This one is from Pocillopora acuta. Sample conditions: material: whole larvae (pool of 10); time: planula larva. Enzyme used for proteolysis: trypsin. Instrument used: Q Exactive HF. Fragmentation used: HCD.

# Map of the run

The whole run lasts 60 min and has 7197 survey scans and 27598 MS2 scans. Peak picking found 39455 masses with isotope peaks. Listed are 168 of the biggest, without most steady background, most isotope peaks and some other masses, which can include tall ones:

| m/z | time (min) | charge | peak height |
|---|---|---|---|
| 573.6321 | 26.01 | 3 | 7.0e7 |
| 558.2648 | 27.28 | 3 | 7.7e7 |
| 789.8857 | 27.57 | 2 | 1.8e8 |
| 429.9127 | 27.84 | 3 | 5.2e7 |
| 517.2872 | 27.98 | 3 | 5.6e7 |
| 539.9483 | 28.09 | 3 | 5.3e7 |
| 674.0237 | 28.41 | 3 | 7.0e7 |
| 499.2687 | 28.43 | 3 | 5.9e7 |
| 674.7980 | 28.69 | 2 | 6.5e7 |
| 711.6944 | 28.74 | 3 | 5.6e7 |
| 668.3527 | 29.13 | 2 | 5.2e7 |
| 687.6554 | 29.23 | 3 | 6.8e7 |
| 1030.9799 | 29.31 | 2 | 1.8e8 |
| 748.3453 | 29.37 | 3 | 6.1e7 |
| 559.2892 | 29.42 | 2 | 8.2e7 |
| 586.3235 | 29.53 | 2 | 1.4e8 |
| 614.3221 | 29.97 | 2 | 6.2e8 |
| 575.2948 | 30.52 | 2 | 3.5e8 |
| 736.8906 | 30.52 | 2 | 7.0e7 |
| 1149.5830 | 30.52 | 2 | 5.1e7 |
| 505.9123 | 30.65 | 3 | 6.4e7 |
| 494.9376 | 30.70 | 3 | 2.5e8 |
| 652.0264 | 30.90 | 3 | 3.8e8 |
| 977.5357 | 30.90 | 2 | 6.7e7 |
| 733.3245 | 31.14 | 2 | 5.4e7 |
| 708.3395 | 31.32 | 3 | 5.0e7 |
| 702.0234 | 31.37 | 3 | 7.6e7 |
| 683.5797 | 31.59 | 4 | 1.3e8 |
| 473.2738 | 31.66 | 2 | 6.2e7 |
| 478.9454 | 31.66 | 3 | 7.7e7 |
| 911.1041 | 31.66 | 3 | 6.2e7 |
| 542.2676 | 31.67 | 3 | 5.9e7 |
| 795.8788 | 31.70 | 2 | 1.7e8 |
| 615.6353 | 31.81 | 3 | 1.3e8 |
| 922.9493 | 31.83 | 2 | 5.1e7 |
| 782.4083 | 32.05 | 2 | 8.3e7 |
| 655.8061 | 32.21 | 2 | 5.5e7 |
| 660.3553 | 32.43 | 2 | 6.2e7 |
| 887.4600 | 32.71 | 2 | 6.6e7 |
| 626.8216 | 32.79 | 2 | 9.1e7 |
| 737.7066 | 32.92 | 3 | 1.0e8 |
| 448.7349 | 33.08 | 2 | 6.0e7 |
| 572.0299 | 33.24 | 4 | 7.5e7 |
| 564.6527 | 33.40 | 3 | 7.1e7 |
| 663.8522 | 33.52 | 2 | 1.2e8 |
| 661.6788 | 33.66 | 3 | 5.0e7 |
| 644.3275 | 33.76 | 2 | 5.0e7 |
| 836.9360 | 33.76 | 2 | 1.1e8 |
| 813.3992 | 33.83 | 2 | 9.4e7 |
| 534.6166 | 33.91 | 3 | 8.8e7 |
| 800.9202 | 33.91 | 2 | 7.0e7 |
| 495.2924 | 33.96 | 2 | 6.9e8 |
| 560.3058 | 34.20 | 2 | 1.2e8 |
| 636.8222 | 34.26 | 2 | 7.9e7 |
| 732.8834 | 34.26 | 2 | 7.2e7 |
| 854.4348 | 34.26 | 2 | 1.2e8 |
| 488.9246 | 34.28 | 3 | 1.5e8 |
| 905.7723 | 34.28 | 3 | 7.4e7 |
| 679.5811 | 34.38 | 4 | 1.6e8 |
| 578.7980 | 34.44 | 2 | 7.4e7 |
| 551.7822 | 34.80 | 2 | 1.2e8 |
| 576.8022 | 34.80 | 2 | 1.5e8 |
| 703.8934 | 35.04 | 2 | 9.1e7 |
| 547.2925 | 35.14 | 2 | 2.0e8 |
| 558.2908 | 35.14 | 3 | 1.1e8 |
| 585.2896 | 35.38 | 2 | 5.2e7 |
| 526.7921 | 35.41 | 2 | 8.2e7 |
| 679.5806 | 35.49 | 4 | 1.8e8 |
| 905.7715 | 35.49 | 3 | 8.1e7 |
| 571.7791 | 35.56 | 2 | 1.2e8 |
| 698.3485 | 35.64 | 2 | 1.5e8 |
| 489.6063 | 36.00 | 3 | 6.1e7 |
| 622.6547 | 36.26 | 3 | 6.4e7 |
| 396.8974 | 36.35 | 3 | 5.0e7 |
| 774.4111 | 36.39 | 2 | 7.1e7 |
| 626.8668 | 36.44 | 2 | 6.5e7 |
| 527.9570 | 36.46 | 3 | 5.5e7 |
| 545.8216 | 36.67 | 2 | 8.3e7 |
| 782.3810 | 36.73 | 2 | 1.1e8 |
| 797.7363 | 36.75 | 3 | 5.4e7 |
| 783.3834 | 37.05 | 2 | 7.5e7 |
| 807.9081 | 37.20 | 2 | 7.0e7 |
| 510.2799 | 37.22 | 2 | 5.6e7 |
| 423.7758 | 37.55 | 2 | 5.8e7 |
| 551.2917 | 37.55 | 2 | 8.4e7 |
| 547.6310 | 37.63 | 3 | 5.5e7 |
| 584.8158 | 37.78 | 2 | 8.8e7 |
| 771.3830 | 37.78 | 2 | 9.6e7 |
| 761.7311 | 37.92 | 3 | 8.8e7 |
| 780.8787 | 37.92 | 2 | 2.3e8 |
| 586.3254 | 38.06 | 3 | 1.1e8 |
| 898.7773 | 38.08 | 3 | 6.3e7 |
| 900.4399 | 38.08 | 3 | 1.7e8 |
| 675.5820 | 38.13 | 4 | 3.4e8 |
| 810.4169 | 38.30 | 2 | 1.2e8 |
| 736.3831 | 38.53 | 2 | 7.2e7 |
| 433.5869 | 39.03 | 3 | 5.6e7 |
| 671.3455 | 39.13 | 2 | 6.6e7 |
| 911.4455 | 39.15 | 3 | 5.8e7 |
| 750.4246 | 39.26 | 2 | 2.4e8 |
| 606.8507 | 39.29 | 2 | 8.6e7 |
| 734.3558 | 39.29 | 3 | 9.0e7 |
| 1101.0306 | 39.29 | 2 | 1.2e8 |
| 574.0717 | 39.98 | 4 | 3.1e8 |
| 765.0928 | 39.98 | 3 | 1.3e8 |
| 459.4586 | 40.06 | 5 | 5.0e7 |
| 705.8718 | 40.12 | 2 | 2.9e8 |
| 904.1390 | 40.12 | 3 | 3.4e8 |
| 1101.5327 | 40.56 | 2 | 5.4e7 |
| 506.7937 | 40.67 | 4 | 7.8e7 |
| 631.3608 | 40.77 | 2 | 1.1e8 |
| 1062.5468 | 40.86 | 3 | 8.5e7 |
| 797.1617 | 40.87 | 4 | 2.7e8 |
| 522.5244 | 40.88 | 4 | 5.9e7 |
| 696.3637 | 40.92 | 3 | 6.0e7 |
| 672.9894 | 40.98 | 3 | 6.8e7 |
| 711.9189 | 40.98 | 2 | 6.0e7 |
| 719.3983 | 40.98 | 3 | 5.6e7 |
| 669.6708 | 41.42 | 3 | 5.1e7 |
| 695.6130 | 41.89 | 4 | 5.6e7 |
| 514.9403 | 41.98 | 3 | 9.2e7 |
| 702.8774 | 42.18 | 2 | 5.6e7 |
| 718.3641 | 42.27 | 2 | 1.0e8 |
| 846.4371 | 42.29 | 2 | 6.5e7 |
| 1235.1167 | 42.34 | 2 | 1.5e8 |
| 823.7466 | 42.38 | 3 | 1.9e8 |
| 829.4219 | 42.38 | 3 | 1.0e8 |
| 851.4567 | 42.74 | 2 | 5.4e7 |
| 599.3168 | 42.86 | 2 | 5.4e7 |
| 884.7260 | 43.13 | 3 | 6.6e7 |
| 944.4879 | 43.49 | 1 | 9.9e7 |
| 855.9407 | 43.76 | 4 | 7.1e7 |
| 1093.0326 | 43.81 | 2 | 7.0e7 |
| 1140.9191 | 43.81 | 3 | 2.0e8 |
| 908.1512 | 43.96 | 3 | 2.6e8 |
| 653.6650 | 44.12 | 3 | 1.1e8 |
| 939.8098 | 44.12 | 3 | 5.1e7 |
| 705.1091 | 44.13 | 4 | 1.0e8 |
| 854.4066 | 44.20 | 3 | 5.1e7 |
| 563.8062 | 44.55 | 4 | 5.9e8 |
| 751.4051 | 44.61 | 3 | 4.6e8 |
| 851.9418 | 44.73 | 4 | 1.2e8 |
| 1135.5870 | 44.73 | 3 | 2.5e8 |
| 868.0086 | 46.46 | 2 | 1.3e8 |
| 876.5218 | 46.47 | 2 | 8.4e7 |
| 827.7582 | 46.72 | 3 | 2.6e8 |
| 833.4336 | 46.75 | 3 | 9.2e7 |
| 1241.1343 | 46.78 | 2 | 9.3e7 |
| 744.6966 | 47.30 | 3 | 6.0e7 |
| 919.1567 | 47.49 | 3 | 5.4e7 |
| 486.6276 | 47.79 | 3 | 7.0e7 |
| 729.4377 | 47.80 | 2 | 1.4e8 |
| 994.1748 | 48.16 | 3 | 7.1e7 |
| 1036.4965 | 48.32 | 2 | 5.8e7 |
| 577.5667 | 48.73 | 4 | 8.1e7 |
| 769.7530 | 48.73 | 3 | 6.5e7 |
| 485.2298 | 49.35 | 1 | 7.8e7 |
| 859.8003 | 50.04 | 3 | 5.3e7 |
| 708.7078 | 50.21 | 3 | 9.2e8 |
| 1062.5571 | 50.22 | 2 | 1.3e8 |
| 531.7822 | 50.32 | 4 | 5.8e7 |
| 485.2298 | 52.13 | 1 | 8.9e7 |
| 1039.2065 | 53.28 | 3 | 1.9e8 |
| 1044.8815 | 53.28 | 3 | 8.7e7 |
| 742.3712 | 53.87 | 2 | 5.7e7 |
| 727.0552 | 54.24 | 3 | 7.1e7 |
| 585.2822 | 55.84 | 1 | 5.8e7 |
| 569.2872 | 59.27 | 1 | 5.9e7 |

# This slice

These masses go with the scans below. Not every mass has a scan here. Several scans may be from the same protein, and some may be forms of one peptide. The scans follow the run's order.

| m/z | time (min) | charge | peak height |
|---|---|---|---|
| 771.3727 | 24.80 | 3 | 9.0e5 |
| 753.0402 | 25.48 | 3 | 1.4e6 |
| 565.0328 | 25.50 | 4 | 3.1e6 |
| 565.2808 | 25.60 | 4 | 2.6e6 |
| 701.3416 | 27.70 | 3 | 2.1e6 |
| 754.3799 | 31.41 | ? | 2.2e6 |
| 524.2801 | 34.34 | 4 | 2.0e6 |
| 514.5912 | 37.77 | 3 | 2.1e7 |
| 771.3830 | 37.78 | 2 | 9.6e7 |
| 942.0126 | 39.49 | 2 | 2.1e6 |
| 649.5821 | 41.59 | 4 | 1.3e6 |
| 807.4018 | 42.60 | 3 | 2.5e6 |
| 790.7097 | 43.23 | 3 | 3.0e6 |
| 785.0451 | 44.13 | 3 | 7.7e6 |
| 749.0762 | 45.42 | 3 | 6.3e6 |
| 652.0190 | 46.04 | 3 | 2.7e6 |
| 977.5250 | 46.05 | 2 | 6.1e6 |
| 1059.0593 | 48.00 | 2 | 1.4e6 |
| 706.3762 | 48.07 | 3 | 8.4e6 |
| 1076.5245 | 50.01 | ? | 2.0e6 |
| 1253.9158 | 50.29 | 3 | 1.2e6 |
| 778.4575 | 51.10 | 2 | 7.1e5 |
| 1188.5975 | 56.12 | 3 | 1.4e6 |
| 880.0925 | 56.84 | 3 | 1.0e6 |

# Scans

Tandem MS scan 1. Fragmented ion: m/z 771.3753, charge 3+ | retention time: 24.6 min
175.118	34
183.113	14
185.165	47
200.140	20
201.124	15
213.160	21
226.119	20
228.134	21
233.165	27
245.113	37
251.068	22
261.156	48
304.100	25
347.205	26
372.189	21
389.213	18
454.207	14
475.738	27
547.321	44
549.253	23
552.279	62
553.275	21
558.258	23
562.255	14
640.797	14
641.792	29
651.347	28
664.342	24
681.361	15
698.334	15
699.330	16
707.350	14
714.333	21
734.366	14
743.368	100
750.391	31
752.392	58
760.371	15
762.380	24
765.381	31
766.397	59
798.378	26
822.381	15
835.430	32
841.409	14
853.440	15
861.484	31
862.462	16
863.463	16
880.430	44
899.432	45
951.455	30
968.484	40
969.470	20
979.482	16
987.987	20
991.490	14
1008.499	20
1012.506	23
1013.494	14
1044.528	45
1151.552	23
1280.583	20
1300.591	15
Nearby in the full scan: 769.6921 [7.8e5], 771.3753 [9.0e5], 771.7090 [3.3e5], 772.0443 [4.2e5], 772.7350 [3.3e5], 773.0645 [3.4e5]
Peak labels: y2 at 261.156, y3-NH3 at 372.189, y3 at 389.213, b4-NH3 at 454.207, b9-H2O^2+ at 475.738, b10-H2O^2+ at 549.253, y4 at 552.279, b10^2+ at 558.258, b12-H2O^2+ at 641.792, y5 at 651.347, b6-NH3 at 664.342, b6 at 681.361, b13-H2O^2+ at 698.334, b13^2+ at 707.350, y6 at 752.392, parent-H2O^3+ at 765.381, b15-H2O^2+ at 822.381, b8-H2O at 835.430, b8 at 853.440, y7 at 899.432, b9-NH3 at 951.455, b9 at 968.484, y8 at 1012.506, b12 at 1300.591
Top hit: QEGRPITADM[+15.9949]ANLM[+15.9949]TVYQNK (very high)
Protein: PDZ domain-containing protein (pdam_00017971, A0A3M6UY82, Pocillopora damicornis)

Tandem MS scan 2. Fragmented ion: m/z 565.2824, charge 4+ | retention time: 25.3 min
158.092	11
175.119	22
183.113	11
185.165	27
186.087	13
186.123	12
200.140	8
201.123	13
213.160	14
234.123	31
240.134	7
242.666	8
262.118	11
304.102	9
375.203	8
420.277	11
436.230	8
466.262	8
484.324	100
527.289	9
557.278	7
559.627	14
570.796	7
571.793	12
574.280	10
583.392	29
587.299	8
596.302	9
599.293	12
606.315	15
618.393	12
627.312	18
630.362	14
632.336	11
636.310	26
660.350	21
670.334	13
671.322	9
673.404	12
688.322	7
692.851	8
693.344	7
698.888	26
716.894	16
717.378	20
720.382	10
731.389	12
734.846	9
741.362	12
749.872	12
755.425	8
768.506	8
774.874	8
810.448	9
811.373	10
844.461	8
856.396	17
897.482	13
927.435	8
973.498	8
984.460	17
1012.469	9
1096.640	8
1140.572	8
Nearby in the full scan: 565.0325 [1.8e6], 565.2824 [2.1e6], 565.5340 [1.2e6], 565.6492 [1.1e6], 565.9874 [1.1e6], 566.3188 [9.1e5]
Peak labels: y1-NH3 at 158.092, y1 at 175.119, a2 at 185.165, b2 at 213.160, y4-NH3^2+ at 242.666, y4-NH3 at 484.324, y10^2+ at 571.793, y11-H2O^2+ at 627.312, y11^2+ at 636.310, y6 at 673.404, y12^2+ at 692.851, b7-H2O at 741.362, y13^2+ at 749.872, y7 at 810.448, b8-NH3 at 856.396, y8 at 897.482
Top hit: VIEVNGM[+15.9949]NIENMSHGDVVKR picked at isotope +1 (moderate); alternatively VIEVN[+0.9840]GM[+15.9949]NIENMSHGDVVKR (very low)
Deamidation and a 13C precursor both add about 1 Da.
Protein: PDZ domain-containing protein (pdam_00017971, A0A3M6UY82, Pocillopora damicornis)

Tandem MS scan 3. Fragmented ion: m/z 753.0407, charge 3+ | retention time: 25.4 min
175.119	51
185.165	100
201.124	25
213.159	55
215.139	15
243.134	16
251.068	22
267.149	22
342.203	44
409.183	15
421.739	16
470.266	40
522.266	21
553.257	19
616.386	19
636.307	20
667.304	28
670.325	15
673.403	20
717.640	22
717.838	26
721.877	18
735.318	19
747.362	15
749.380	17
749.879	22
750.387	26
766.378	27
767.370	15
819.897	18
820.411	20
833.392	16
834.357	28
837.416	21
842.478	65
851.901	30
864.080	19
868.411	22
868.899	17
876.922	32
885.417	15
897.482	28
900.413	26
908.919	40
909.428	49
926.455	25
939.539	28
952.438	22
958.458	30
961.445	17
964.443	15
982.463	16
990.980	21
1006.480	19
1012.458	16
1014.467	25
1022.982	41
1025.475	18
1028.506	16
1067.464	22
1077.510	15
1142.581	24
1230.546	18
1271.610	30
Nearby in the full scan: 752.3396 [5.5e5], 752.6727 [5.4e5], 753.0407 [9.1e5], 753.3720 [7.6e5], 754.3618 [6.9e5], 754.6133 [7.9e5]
Peak labels: y1 at 175.119, a2 at 185.165, b2 at 213.159, b3 at 342.203, int. HGDV at 409.183, y5 at 616.386, y11^2+ at 636.307, y6 at 673.403, parent-NH3^3+ at 747.362, y13^2+ at 749.879, y13^2+ iso1 at 750.387, y15^2+ at 851.901, y16-CH4SO^2+ at 876.922, y8 at 897.482, y16-NH3^2+ at 900.413, y16^2+ at 908.919, y16^2+ iso1 at 909.428, y17-CH4SO^2+ at 926.455, y17^2+ at 958.458, y18-CH4SO^2+ at 990.980, y18-NH3^2+ at 1014.467, y18^2+ at 1022.982, y10 at 1142.581, y11 at 1271.610
Top hit: VIEVNGM[+15.9949]NIENMSHGDVVKR (very high)
Protein: PDZ domain-containing protein (pdam_00017971, A0A3M6UY82, Pocillopora damicornis)

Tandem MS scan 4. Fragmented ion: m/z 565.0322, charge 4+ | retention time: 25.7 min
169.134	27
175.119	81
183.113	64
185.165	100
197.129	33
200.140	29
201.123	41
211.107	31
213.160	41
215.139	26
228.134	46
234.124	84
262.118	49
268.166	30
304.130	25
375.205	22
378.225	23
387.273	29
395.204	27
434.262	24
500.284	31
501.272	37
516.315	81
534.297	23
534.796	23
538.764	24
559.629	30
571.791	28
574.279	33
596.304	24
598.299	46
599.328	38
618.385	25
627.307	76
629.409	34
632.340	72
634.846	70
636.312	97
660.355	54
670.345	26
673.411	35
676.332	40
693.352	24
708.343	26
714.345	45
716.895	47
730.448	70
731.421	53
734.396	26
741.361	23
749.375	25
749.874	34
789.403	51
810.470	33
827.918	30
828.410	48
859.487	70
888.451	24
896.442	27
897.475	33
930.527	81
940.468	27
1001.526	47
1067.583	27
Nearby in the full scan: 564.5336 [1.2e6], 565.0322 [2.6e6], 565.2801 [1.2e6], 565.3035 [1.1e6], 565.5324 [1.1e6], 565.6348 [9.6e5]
The same neutral mass as scan 3, in a different charge state and at about the same time. The peaks in common include that scan's b2, y1, y11^2+ and y13^2+.
Peak labels: y1 at 175.119, a2 at 185.165, b2 at 213.160, y10^2+ at 571.791, y11-H2O^2+ at 627.307, y11^2+ at 636.312, b7-H2O at 741.361, y13^2+ at 749.874
Top hit: VIEVNGM[+15.9949]NIENMSHGDVVKR (high)
Protein: PDZ domain-containing protein (pdam_00017971, A0A3M6UY82, Pocillopora damicornis)

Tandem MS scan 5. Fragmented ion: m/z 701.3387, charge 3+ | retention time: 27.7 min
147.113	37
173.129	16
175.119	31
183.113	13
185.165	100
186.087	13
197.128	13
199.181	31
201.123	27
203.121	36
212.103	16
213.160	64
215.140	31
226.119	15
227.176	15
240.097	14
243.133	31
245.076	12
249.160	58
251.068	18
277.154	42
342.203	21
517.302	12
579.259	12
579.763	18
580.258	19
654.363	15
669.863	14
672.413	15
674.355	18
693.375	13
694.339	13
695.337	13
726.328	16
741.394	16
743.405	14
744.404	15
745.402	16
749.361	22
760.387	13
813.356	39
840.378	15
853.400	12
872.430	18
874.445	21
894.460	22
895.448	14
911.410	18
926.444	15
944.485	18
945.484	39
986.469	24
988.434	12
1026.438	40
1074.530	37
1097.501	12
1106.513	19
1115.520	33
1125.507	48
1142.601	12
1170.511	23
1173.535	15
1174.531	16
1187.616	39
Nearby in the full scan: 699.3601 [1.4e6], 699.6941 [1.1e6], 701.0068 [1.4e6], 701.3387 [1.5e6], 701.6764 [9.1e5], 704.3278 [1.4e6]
Peak labels: y1 at 147.113, y3^2+ at 173.129, a2 at 185.165, b2 at 213.160, b3 at 342.203, y5 at 517.302, y6 at 654.363, parent-NH3^3+ at 695.337, y7 at 741.394, y8 at 872.430, y9 at 986.469, y10-H2O at 1097.501
Top hit: VIEVNGM[+15.9949]NIENMSHGDVVK picked at isotope +1 (low); alternatively VIEVN[+0.9840]GM[+15.9949]NIENMSHGDVVK (very low); alternatively VIEVNGM[+15.9949]N[+0.9840]IENMSHGDVVK (very low)
Deamidation and a 13C precursor both add about 1 Da.
Protein: PDZ domain-containing protein (pdam_00017971, A0A3M6UY82, Pocillopora damicornis)

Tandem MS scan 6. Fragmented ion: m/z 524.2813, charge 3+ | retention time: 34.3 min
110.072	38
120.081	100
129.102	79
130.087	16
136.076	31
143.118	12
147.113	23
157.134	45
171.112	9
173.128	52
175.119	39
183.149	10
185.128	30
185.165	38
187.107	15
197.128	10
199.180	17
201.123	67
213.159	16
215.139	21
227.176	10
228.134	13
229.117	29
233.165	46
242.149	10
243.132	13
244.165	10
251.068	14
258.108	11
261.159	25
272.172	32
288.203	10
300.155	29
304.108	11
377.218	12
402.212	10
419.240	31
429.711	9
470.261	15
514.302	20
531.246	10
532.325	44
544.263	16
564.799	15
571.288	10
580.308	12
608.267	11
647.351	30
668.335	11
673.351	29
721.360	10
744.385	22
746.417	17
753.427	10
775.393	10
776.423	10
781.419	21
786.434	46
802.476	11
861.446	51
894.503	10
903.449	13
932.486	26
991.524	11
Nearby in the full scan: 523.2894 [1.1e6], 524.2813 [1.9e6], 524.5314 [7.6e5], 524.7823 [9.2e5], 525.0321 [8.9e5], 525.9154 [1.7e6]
Peak labels: H immonium at 110.072, F immonium at 120.081, a2 at 173.128, y1 at 175.119, b2 at 201.123, y9^2+ at 564.799, b5 at 580.308, y8 at 991.524
Top hit: SLLEHDQFDLVVR (very low)
Protein: Myotubularin-related protein 13 (pdam_00005131, A0A3M6TNC8, Pocillopora damicornis), if the peptide is right

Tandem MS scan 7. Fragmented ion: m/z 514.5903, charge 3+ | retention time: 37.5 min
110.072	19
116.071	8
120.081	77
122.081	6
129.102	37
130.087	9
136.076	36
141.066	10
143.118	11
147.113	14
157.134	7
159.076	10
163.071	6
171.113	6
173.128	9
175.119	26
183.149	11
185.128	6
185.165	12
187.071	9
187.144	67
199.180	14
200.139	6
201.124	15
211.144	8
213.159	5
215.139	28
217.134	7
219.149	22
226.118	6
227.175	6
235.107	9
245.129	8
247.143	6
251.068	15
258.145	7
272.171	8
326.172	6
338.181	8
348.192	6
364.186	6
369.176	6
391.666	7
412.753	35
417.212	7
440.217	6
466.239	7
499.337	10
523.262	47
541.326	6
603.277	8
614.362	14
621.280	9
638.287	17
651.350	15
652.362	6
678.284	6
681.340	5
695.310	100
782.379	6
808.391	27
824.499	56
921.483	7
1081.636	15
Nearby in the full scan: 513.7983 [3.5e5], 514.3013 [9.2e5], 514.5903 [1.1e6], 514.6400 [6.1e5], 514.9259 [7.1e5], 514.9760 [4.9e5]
Peak labels: Y immonium at 136.076, a2 at 159.076, y1 at 175.119, b2 at 187.071, y2 at 338.181, int. LYA at 348.192, int. SLY at 364.186, b4-H2O at 369.176, y3 at 466.239, y4 at 523.262, b6-H2O at 603.277, b6 at 621.280, y5 at 638.287, y6-NH3 at 678.284, y6 at 695.310, y7 at 808.391, y8 at 921.483
Top hit: ADSLYALIGDGQYR (very high)
Protein: TLDc domain-containing protein (pdam_00023883, A0A3M6TH16, Pocillopora damicornis)

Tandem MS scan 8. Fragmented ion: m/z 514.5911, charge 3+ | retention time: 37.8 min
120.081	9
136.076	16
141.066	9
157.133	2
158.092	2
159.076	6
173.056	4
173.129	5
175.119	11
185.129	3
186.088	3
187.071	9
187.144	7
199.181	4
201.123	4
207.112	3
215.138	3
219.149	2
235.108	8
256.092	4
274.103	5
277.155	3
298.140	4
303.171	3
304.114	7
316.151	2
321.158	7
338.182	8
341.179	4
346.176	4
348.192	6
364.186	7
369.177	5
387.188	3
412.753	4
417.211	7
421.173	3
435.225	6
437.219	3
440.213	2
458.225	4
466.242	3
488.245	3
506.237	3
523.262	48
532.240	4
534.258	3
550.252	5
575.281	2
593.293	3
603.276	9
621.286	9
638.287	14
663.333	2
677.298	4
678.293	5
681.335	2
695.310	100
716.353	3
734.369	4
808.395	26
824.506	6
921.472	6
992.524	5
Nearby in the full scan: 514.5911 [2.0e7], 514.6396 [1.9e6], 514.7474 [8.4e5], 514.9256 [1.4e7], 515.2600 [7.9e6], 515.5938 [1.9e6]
The same precursor as scan 7 and at about the same time. The peaks in common include that scan's y1, y2, y3, y4, y5, y6, y7 and y8.
Peak labels: Y immonium at 136.076, int. AL-CO at 157.133, y1-NH3 at 158.092, a2 at 159.076, int. GD at 173.056, int. SL-CO at 173.129, y1 at 175.119, int. AL at 185.129, int. GQ at 186.088, b2 at 187.071, int. SL at 201.123, int. YA-CO at 207.112, int. YA at 235.108, b3-H2O at 256.092, b3 at 274.103, int. LY at 277.155, int. DSL-H2O at 298.140, int. DSL at 316.151, y2-NH3 at 321.158, y2 at 338.182, int. SLY-H2O at 346.176, int. LYA at 348.192, int. SLY at 364.186, b4-H2O at 369.177, b4 at 387.188, int. SLYA at 435.225, y3 at 466.242, y9-NH3^2+ at 488.245, y4-NH3 at 506.237, y4 at 523.262, b5-H2O at 532.240, b5 at 550.252, a6 at 593.293, b6-H2O at 603.276, b6 at 621.286, y5 at 638.287, y6-H2O at 677.298, y6-NH3 at 678.293, y6 at 695.310, b7-H2O at 716.353, b7 at 734.369, y7 at 808.395, y8 at 921.472, y9 at 992.524
Top hit: ADSLYALIGDGQYR (very high)
Protein: TLDc domain-containing protein (pdam_00023883, A0A3M6TH16, Pocillopora damicornis)

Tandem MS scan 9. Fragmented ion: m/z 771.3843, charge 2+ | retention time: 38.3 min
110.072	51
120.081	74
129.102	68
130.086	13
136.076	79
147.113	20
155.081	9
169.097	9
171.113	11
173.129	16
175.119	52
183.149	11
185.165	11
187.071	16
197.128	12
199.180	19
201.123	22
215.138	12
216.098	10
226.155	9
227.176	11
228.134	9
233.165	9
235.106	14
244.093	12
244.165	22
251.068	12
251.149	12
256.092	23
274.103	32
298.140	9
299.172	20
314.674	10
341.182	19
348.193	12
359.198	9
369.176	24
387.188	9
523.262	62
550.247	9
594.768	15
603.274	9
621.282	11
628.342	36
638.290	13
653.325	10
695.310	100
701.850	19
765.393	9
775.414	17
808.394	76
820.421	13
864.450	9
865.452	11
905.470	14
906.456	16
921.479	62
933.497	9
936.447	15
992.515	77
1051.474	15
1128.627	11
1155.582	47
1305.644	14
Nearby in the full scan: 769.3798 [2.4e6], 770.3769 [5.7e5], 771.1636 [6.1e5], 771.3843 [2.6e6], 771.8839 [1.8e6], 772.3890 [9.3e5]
Same neutral mass as scan 8, in a different charge state and at about the same time. Shared peaks include scan 8's b6, y1, y4, y5, y6, y7, y8 and y9.
Peak labels: Y immonium at 136.076, int. IG at 171.113, int. SL-CO at 173.129, y1 at 175.119, b2 at 187.071, int. LI-CO at 199.180, int. SL at 201.123, int. LI at 227.176, int. YA at 235.106, b3-H2O at 256.092, b3 at 274.103, int. LYA at 348.193, b4-H2O at 369.176, b4 at 387.188, y4 at 523.262, b5 at 550.247, b6-H2O at 603.274, b6 at 621.282, y5 at 638.290, y6 at 695.310, y7 at 808.394, y8 at 921.479, y9 at 992.515, y10 at 1155.582
Top hit: ADSLYALIGDGQYR (very high)
Protein: TLDc domain-containing protein (pdam_00023883, A0A3M6TH16, Pocillopora damicornis)

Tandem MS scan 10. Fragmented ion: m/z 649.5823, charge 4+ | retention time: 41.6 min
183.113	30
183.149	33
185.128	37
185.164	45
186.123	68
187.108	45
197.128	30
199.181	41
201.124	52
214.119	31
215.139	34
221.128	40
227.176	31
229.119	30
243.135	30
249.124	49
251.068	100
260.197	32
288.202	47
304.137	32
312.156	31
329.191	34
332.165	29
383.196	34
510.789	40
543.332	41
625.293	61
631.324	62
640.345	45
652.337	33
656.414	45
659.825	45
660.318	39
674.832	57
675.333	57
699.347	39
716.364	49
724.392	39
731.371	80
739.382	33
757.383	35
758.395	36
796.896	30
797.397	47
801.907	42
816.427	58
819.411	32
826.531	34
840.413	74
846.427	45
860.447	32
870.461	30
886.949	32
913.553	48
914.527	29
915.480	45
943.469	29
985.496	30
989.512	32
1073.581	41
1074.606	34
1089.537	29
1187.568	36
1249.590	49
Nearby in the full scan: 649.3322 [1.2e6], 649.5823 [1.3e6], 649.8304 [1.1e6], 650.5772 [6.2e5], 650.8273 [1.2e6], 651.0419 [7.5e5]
Peak labels: y2 at 260.197, int. SML at 332.165, y10^2+ at 625.293, y11^2+ at 674.832, y11^2+ iso1 at 675.333, y6 at 724.392, y12^2+ at 731.371, y13^2+ at 796.896, y13^2+ iso1 at 797.397, b7 at 816.427, y14^2+ at 840.413, b9-NH3 at 985.496, y10 at 1249.590
Top hit: IKMNVTEVSMLVC[+57.0215]DHITEAYLK picked at isotope +1 (high)
Protein: PDZ domain-containing protein (pdam_00017971, A0A3M6UY82, Pocillopora damicornis)

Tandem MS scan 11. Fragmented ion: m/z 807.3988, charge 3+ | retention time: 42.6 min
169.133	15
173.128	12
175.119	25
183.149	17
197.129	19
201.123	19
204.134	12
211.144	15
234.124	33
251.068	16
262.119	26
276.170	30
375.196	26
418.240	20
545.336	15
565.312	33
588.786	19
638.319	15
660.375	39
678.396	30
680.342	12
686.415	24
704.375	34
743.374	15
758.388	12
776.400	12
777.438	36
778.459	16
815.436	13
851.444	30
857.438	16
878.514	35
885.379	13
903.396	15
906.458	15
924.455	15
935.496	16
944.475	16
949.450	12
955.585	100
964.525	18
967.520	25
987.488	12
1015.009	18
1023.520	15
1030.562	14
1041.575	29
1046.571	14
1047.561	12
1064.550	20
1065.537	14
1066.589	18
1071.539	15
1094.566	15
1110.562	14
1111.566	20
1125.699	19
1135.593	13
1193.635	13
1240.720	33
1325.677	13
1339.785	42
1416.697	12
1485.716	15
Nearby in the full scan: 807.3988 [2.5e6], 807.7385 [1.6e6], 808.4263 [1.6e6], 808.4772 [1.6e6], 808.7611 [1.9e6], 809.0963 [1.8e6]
Peak labels: a2 at 234.124, b2 at 262.119, b3 at 375.196, y6 at 686.415, y13^2+ at 743.374, y9 at 967.520, y19^2+ at 987.488, y10 at 1066.589, y12 at 1325.677, y13 at 1485.716
Top hit: NFLAGGFGGIC[+57.0215]C[+57.0215]VVSGHPLDTIK picked at isotope +1 (high)
Protein: Mitochondrial carnitine/acylcarnitine carrier protein (pdam_00005061, A0A3M6T6L6, Pocillopora damicornis)

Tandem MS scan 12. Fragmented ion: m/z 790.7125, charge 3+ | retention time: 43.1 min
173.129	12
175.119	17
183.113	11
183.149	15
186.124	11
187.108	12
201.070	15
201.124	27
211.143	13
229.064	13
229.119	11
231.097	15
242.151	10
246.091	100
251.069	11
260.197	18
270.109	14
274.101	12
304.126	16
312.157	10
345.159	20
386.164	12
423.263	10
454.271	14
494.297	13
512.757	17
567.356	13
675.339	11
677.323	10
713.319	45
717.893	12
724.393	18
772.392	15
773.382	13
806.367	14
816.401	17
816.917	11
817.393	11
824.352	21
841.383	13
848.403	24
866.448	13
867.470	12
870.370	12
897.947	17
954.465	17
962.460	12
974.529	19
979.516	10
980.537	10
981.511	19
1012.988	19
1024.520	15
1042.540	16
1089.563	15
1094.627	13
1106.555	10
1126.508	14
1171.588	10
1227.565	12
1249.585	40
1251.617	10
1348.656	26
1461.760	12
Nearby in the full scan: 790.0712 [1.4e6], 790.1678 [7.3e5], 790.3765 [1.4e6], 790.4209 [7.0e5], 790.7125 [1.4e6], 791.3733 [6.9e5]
Peak labels: b2-NH3 at 229.064, b2 at 246.091, y2 at 260.197, b3 at 345.159, y3 at 423.263, y4 at 494.297, y6 at 724.393, y14^2+ at 848.403, y15^2+ at 897.947, y16^2+ at 962.460, y8 at 974.529, y17^2+ at 1012.988, y9 at 1089.563, y10 at 1249.585, y11 at 1348.656, y12 at 1461.760
Top hit: MNVTEVSM[+15.9949]LVC[+57.0215]DHITEAYLK picked at isotope +1 (very high)
Protein: PDZ domain-containing protein (pdam_00017971, A0A3M6UY82, Pocillopora damicornis)

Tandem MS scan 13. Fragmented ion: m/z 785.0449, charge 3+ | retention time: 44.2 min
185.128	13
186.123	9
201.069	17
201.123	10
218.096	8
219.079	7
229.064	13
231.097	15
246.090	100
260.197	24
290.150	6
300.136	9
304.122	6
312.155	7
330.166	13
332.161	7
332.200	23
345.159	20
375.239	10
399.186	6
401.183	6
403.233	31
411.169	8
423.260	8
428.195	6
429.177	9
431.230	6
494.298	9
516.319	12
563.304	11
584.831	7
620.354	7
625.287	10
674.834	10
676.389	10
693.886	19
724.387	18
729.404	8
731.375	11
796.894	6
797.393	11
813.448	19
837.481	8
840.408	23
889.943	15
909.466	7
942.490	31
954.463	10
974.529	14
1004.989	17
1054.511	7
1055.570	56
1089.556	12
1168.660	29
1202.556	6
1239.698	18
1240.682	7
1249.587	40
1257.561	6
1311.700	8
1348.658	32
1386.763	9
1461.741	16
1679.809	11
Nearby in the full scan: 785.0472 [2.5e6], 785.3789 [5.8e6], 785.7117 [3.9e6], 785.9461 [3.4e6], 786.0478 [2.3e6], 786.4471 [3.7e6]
Peak labels: int. SM-H2O at 201.069, int. VT at 201.123, a2 at 218.096, int. SM at 219.079, b2-NH3 at 229.064, int. TE at 231.097, b2 at 246.090, y2 at 260.197, int. VTE-H2O at 312.155, int. VTE at 330.166, int. SML at 332.161, b3 at 345.159, y3 at 423.260, b4-H2O at 428.195, b4-NH3 at 429.177, int. VSML at 431.230, y4 at 494.298, y11^2+ at 674.834, y6 at 724.387, y12^2+ at 731.375, y13^2+ at 796.894, y13^2+ iso1 at 797.393, y14^2+ at 840.408, y15^2+ at 889.943, y16^2+ at 954.463, y8 at 974.529, y17^2+ at 1004.989, y9 at 1089.556, y10 at 1249.587, y11 at 1348.658, y12 at 1461.741, y14 at 1679.809
Top hit: MNVTEVSMLVC[+57.0215]DHITEAYLK (very high)
Protein: PDZ domain-containing protein (pdam_00017971, A0A3M6UY82, Pocillopora damicornis)

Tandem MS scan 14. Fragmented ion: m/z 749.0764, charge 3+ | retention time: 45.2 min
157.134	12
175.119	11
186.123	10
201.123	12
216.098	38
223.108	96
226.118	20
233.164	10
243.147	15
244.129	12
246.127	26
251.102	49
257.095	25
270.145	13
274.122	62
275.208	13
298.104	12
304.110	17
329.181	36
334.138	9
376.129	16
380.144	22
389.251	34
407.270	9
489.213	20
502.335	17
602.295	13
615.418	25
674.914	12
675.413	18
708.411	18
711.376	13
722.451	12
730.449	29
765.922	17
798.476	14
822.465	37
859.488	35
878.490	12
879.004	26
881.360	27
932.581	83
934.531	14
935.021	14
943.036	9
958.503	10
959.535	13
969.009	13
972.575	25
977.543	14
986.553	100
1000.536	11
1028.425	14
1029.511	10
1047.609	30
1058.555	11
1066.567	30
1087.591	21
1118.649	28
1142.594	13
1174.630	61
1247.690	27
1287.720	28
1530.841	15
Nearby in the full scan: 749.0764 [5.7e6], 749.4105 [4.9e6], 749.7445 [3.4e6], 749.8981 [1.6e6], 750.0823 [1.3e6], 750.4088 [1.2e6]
Peak labels: int. LS at 201.123, int. SQ at 216.098, int. NK at 243.147, int. DK at 244.129, a2 at 246.127, b2 at 274.122, y2 at 275.208, int. SQI at 329.181, int. C[+57.0215]SQ at 376.129, y3 at 389.251, b4 at 489.213, y4 at 502.335, b5 at 602.295, y5 at 615.418, y12^2+ at 708.411, y18^3+ at 711.376, y6 at 730.449, y13^2+ at 765.922, y14^2+ at 822.465, y7 at 859.488, y15^2+ at 879.004, y16-NH3^2+ at 934.531, y16^2+ at 943.036, b8 at 958.503, y8 at 972.575, y17-H2O^2+ at 977.543, y17^2+ at 986.553, y18^2+ at 1066.567, y9 at 1087.591, y10 at 1174.630, y11 at 1287.720, y13 at 1530.841
Top hit: LC[+57.0215]SQILDKLSDLEDLINKK (very high)
Protein: TLDc domain-containing protein (pdam_00023883, A0A3M6TH16, Pocillopora damicornis)

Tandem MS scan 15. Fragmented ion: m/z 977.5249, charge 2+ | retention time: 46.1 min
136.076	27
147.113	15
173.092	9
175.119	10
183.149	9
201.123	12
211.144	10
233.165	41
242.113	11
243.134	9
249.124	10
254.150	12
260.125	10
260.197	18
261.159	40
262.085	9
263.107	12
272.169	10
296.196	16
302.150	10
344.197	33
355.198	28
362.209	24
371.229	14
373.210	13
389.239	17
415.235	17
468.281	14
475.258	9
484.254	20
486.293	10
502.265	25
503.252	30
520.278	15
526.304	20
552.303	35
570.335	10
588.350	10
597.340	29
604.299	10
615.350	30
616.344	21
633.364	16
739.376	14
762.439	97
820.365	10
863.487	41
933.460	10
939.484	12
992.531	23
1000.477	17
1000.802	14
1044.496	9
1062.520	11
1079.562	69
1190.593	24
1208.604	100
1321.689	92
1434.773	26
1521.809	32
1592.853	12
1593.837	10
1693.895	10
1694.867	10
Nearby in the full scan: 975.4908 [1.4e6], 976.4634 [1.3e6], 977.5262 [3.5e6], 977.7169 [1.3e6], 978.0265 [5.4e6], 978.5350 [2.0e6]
Peak labels: Y immonium at 136.076, y1 at 147.113, int. TA at 173.092, int. PL-CO at 183.149, int. SL at 201.123, int. PL at 211.144, a2 at 233.165, int. TAS-H2O at 242.113, int. IE at 243.134, int. FT at 249.124, int. TAS at 260.125, y2 at 260.197, b2 at 261.159, b3-H2O at 344.197, b3 at 362.209, y3-H2O at 371.229, int. TASL at 373.210, y3 at 389.239, b4-H2O at 415.235, int. TPLY at 475.258, b5-H2O at 502.265, int. PLYE at 503.252, b5 at 520.278, y4 at 552.303, b6-H2O at 615.350, b6 at 633.364, y6 at 762.439, y7 at 863.487, y8 at 992.531, y9 at 1079.562, y10-H2O at 1190.593, y10 at 1208.604, y11 at 1321.689, y12 at 1434.773, y13 at 1521.809, y14 at 1592.853, y15 at 1693.895, b15 at 1694.867
Top hit: LFTASLIESETPLYELK (very high)
Protein: Sialate O-acetylesterase domain-containing protein (pdam_00002513, A0A3M6TS62, Pocillopora damicornis)

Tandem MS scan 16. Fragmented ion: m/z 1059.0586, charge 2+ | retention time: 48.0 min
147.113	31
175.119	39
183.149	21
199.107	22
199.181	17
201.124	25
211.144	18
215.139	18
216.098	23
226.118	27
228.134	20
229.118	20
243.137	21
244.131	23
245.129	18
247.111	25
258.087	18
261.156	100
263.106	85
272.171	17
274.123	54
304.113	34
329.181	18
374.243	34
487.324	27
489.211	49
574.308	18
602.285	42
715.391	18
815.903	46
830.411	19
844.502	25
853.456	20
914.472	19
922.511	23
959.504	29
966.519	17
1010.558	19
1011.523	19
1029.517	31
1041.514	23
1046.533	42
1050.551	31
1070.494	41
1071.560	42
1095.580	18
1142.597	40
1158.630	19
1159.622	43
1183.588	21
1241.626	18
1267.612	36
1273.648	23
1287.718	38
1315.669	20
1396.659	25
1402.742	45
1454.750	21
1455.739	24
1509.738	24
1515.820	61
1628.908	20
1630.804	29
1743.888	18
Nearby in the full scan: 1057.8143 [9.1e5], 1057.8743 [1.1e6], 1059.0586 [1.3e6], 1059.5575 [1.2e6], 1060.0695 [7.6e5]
Relative to scan 14, this peptide measures about 128.10 Da lighter. Shared peaks include that scan's b2 and b4. Moved by the same mass: scan 14's b8 to 830.411 (b7 here), y5 to 487.324 (y4 here), y9 to 959.504 (y8 here), y10 to 1046.533 (y9 here), y11 to 1159.622 (y10 here).
Peak labels: y1 at 147.113, int. LS at 201.124, int. SQ at 216.098, int. IN at 228.134, int. LD at 229.118, y2-NH3 at 244.131, y2 at 261.156, b2 at 274.123, int. SQI at 329.181, y3 at 374.243, y4 at 487.324, b4 at 489.211, b6 at 715.391, b14^2+ at 815.903, b7 at 830.411, y16^2+ at 922.511, y8 at 959.504, y9-NH3 at 1029.517, y9 at 1046.533, parent-NH3^2+ at 1050.551, y10-NH3 at 1142.597, b10 at 1158.630, y10 at 1159.622, b11 at 1273.648, y11 at 1287.718, y12 at 1402.742, y13 at 1515.820, y14 at 1628.908, b14 at 1630.804, b15 at 1743.888
Top hit: LC[+57.0215]SQILDKLSDLEDLINK (very high)
Protein: TLDc domain-containing protein (pdam_00023883, A0A3M6TH16, Pocillopora damicornis)

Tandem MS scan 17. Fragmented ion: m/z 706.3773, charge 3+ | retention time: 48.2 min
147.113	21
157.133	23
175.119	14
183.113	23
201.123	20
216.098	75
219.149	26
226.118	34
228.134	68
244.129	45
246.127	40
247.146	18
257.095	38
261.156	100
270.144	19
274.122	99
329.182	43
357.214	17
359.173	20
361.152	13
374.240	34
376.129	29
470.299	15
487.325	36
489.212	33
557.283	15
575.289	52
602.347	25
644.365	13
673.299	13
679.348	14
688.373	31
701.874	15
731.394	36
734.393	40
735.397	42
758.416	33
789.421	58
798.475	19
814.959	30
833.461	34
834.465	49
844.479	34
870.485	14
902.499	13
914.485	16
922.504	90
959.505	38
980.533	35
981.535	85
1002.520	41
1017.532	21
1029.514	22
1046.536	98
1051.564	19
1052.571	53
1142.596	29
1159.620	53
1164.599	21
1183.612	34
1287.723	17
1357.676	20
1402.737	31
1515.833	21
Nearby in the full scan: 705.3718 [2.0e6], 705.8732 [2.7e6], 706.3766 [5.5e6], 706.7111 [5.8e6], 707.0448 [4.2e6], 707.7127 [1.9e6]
The same neutral mass as scan 16, at another charge and at about the same time. Shared peaks include that scan's y4, y8, y9, y10, y11, y12, y13 and y16^2+.
Peak labels: y1 at 147.113, int. LS-H2O at 183.113, int. LS at 201.123, int. SQ at 216.098, y2-NH3 at 244.129, a2 at 246.127, y2 at 261.156, b2 at 274.122, int. SQI at 329.182, y3-NH3 at 357.214, b3 at 361.152, y3 at 374.240, int. C[+57.0215]SQ at 376.129, y4-NH3 at 470.299, y4 at 487.325, b4 at 489.212, y5 at 602.347, y11^2+ at 644.365, y12^2+ at 701.874, y6 at 731.394, y13^2+ at 758.416, y14^2+ at 814.959, y7 at 844.479, y16^2+ at 922.504, y8 at 959.505, y17^2+ at 1002.520, y9-NH3 at 1029.514, y9 at 1046.536, y10-NH3 at 1142.596, y10 at 1159.620, y11 at 1287.723, y12 at 1402.737, y13 at 1515.833
Top hit: LC[+57.0215]SQILDKLSDLEDLINK (very high)
Protein: TLDc domain-containing protein (pdam_00023883, A0A3M6TH16, Pocillopora damicornis)
Probable second peptide in the scan: LNMAFVANLFNR, 2+, precursor 705.37. Ions: y1 at 175.119, b2 at 228.134, b3 at 359.173, y6 at 734.393, y7 at 833.461, y8 at 980.533, y9 at 1051.564

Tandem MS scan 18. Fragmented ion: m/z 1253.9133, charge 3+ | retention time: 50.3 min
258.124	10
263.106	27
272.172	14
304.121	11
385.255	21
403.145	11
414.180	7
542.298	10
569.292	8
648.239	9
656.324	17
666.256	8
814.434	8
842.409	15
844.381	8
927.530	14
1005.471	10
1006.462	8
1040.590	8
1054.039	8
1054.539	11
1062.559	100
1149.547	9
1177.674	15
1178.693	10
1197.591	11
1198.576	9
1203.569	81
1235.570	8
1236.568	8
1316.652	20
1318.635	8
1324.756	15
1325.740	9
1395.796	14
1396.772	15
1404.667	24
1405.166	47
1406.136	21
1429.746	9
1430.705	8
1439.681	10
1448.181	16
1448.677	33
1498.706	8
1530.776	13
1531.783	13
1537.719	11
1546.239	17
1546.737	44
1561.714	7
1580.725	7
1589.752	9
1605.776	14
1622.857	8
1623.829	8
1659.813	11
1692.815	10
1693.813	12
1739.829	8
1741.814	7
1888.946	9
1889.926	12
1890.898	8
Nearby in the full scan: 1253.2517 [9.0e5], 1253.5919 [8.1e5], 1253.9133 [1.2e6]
Peak labels: y5 at 569.292, y6 at 656.324, y7 at 842.409, y8 at 1005.471, y21-NH3^2+ at 1197.591, y10 at 1203.569, y11 at 1316.652, y25^2+ at 1405.166, y12 at 1429.746, y26-H2O^2+ at 1439.681, y26^2+ at 1448.677, y13 at 1530.776, y13 iso1 at 1531.783, y14 at 1659.813
Top hit: VWSSMSSVSPEN[+0.9840]GDTGLDHLETLLPTYWSTSFSK (moderate)
Protein: a variant or close relative of TLDc domain-containing protein (pdam_00023883, A0A3M6TH16, Pocillopora damicornis), if the peptide is right

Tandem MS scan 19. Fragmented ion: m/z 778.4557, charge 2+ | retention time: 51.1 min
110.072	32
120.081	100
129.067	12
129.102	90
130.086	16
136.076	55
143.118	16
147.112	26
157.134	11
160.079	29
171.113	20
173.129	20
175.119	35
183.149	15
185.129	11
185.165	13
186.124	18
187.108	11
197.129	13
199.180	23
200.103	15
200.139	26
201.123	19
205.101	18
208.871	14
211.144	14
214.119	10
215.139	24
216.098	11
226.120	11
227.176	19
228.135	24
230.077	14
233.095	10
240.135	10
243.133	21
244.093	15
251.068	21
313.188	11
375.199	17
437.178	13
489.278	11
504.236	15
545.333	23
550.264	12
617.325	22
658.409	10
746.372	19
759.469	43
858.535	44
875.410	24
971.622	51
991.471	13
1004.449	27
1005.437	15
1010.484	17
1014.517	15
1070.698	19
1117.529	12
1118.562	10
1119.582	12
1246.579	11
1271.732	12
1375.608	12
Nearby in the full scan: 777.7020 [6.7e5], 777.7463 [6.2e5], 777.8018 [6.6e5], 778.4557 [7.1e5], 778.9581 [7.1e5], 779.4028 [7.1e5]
Peak labels: y1-H2O at 129.102, y1-NH3 at 130.086, a2 at 143.118, y1 at 147.112, b2 at 171.113, y5 at 545.333, y6 at 658.409, y7 at 759.469, y8 at 858.535, y9 at 971.622, y10 at 1070.698, y13 at 1271.732
Top hit: IGNGGSVLVTIGDLLK (very high)
Protein: GDP-fucose pyrophosphorylase domain-containing protein (pdam_00017005, A0A3M6U0M8, Pocillopora damicornis)

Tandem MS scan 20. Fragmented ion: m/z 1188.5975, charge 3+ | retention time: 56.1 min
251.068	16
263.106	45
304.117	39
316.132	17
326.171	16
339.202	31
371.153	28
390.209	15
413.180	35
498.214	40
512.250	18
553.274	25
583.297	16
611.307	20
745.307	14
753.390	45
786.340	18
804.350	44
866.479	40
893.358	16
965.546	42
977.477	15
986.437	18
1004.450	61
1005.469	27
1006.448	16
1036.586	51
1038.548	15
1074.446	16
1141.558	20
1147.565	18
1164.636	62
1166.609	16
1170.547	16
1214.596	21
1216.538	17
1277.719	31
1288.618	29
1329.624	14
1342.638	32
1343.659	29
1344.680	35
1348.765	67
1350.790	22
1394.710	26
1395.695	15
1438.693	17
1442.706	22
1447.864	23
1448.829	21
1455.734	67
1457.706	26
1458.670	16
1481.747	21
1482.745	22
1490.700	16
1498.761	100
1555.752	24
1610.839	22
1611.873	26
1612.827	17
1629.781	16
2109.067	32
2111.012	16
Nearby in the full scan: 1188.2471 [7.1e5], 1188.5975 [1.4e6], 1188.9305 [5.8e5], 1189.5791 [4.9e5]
Peak labels: int. PLD at 326.171, b3-H2O at 339.202, y8-NH3^2+ at 512.250, int. PLDGDI at 611.307, b9-H2O at 986.437, b9 at 1004.450, y9 at 1141.558, y20-H2O^2+ at 1166.609, b11 at 1214.596, y10 at 1288.618, b12 at 1342.638, y23^2+ at 1344.680, b13-NH3 at 1438.693, b13 at 1455.734, y12-NH3 at 1481.747, y12-NH3 iso1 at 1482.745, y12 at 1498.761, y13 at 1611.873, y18 at 2109.067
Top hit: KVEETSDSQPLQIPLDGDIPIFTEEFLNFNK (high)
Protein: HMG box domain-containing protein (PMEA_00035167, A0AAU9W8X4, Pocillopora meandrina)

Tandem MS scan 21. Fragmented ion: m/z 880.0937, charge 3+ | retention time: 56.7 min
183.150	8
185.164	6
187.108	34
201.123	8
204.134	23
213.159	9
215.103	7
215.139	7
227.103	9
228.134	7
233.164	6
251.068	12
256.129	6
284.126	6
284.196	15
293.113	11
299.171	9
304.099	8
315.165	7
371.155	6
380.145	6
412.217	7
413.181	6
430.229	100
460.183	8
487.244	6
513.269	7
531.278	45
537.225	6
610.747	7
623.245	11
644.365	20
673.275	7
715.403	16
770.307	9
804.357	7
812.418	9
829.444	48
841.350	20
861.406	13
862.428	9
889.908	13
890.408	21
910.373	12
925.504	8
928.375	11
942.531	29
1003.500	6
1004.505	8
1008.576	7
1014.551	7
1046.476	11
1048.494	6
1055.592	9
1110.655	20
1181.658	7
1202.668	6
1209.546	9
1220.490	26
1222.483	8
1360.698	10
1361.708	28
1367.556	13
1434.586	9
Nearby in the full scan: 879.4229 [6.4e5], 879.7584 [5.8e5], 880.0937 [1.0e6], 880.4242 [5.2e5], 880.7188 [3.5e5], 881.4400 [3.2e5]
Peak labels: a2 at 187.108, y2 at 204.134, b2 at 215.103, int. LT at 215.139, int. PE at 227.103, int. LN at 228.134, int. PAS at 256.129, int. PEG at 284.126, int. YE at 293.113, int. LNA at 299.171, y3-H2O at 315.165, int. SYE at 380.145, y4-H2O at 412.217, y4 at 430.229, int. PASGM[+15.9949] at 460.183, y5-H2O at 513.269, y5 at 531.278, int. PASGM[+15.9949]Y at 623.245, y6 at 644.365, y7 at 715.403, y8-NH3 at 812.418, y8 at 829.444, y9-NH3 at 925.504, y9 at 942.531, y10 at 1055.592, y11 at 1202.668, b13 at 1434.586
Top hit: DVPASGM[+15.9949]YFASYEFLLNALTPEGK picked at isotope +2 (high)
Protein: Mitochondrial carnitine/acylcarnitine carrier protein (pdam_00005061, A0A3M6T6L6, Pocillopora damicornis)

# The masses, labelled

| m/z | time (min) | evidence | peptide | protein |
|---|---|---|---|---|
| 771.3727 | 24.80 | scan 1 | QEGRPITADM[+15.9949]ANLM[+15.9949]TVYQNK | PDZ domain-containing protein (A0A3M6UY82) |
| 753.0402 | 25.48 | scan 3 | VIEVNGM[+15.9949]NIENMSHGDVVKR | PDZ domain-containing protein (A0A3M6UY82) |
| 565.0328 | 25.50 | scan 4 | VIEVNGM[+15.9949]NIENMSHGDVVKR | PDZ domain-containing protein (A0A3M6UY82) |
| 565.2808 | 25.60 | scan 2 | VIEVNGM[+15.9949]NIENMSHGDVVKR picked at isotope +1 (uncertain) | PDZ domain-containing protein (A0A3M6UY82) |
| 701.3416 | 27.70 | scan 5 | VIEVNGM[+15.9949]NIENMSHGDVVK picked at isotope +1 (uncertain) | PDZ domain-containing protein (A0A3M6UY82) |
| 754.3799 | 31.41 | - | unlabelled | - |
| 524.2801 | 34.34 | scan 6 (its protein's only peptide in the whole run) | SLLEHDQFDLVVR (only a guess) | Myotubularin-related protein 13 (A0A3M6TNC8), if the peptide is right (rests on one peptide) |
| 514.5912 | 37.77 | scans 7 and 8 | ADSLYALIGDGQYR | TLDc domain-containing protein (A0A3M6TH16) |
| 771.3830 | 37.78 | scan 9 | ADSLYALIGDGQYR | TLDc domain-containing protein (A0A3M6TH16) |
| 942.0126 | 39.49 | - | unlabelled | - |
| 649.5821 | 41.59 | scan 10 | IKMNVTEVSMLVC[+57.0215]DHITEAYLK picked at isotope +1 | PDZ domain-containing protein (A0A3M6UY82) |
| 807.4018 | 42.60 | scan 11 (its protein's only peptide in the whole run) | NFLAGGFGGIC[+57.0215]C[+57.0215]VVSGHPLDTIK picked at isotope +1 | Mitochondrial carnitine/acylcarnitine carrier protein (A0A3M6T6L6) (rests on one peptide) |
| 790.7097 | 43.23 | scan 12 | MNVTEVSM[+15.9949]LVC[+57.0215]DHITEAYLK picked at isotope +1 | PDZ domain-containing protein (A0A3M6UY82) |
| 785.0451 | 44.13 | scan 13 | MNVTEVSMLVC[+57.0215]DHITEAYLK | PDZ domain-containing protein (A0A3M6UY82) |
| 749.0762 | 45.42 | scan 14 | LC[+57.0215]SQILDKLSDLEDLINKK | TLDc domain-containing protein (A0A3M6TH16) |
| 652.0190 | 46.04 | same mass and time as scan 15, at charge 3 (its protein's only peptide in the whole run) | LFTASLIESETPLYELK | Sialate O-acetylesterase domain-containing protein (A0A3M6TS62) (rests on one peptide) |
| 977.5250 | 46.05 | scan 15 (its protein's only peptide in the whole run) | LFTASLIESETPLYELK | Sialate O-acetylesterase domain-containing protein (A0A3M6TS62) (rests on one peptide) |
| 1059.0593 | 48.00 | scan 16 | LC[+57.0215]SQILDKLSDLEDLINK | TLDc domain-containing protein (A0A3M6TH16) |
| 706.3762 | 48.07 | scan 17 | LC[+57.0215]SQILDKLSDLEDLINK | TLDc domain-containing protein (A0A3M6TH16) |
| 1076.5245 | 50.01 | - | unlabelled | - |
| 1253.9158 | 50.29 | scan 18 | VWSSMSSVSPEN[+0.9840]GDTGLDHLETLLPTYWSTSFSK (uncertain) | a variant or close relative of TLDc domain-containing protein (A0A3M6TH16), if the peptide is right |
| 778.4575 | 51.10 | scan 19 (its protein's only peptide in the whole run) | IGNGGSVLVTIGDLLK | GDP-fucose pyrophosphorylase domain-containing protein (A0A3M6U0M8) (rests on one peptide) |
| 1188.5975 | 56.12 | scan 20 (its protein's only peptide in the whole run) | KVEETSDSQPLQIPLDGDIPIFTEEFLNFNK | HMG box domain-containing protein (A0AAU9W8X4) (rests on one peptide) |
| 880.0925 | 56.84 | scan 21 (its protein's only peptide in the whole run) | DVPASGM[+15.9949]YFASYEFLLNALTPEGK picked at isotope +2 | Mitochondrial carnitine/acylcarnitine carrier protein (A0A3M6T6L6) (rests on one peptide) |

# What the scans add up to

- Scans 1, 2, 3, 4, 5, 10, 12 and 13: 5 peptides of PDZ domain-containing protein (pdam_00017971, A0A3M6UY82, Pocillopora damicornis). These scans cover residues 61-122 of its 276 residues.
- Scans 7, 8, 9, 14, 16 and 17: 3 peptides of TLDc domain-containing protein (pdam_00023883, A0A3M6TH16, Pocillopora damicornis). These scans cover residues 24-42 and 142-155 of its 249 residues. Scan 18 may belong here too.
- Scans 11 and 21: 2 peptides of Mitochondrial carnitine/acylcarnitine carrier protein (pdam_00005061, A0A3M6T6L6, Pocillopora damicornis). These scans cover residues 24-46 and 191-214 of its 313 residues.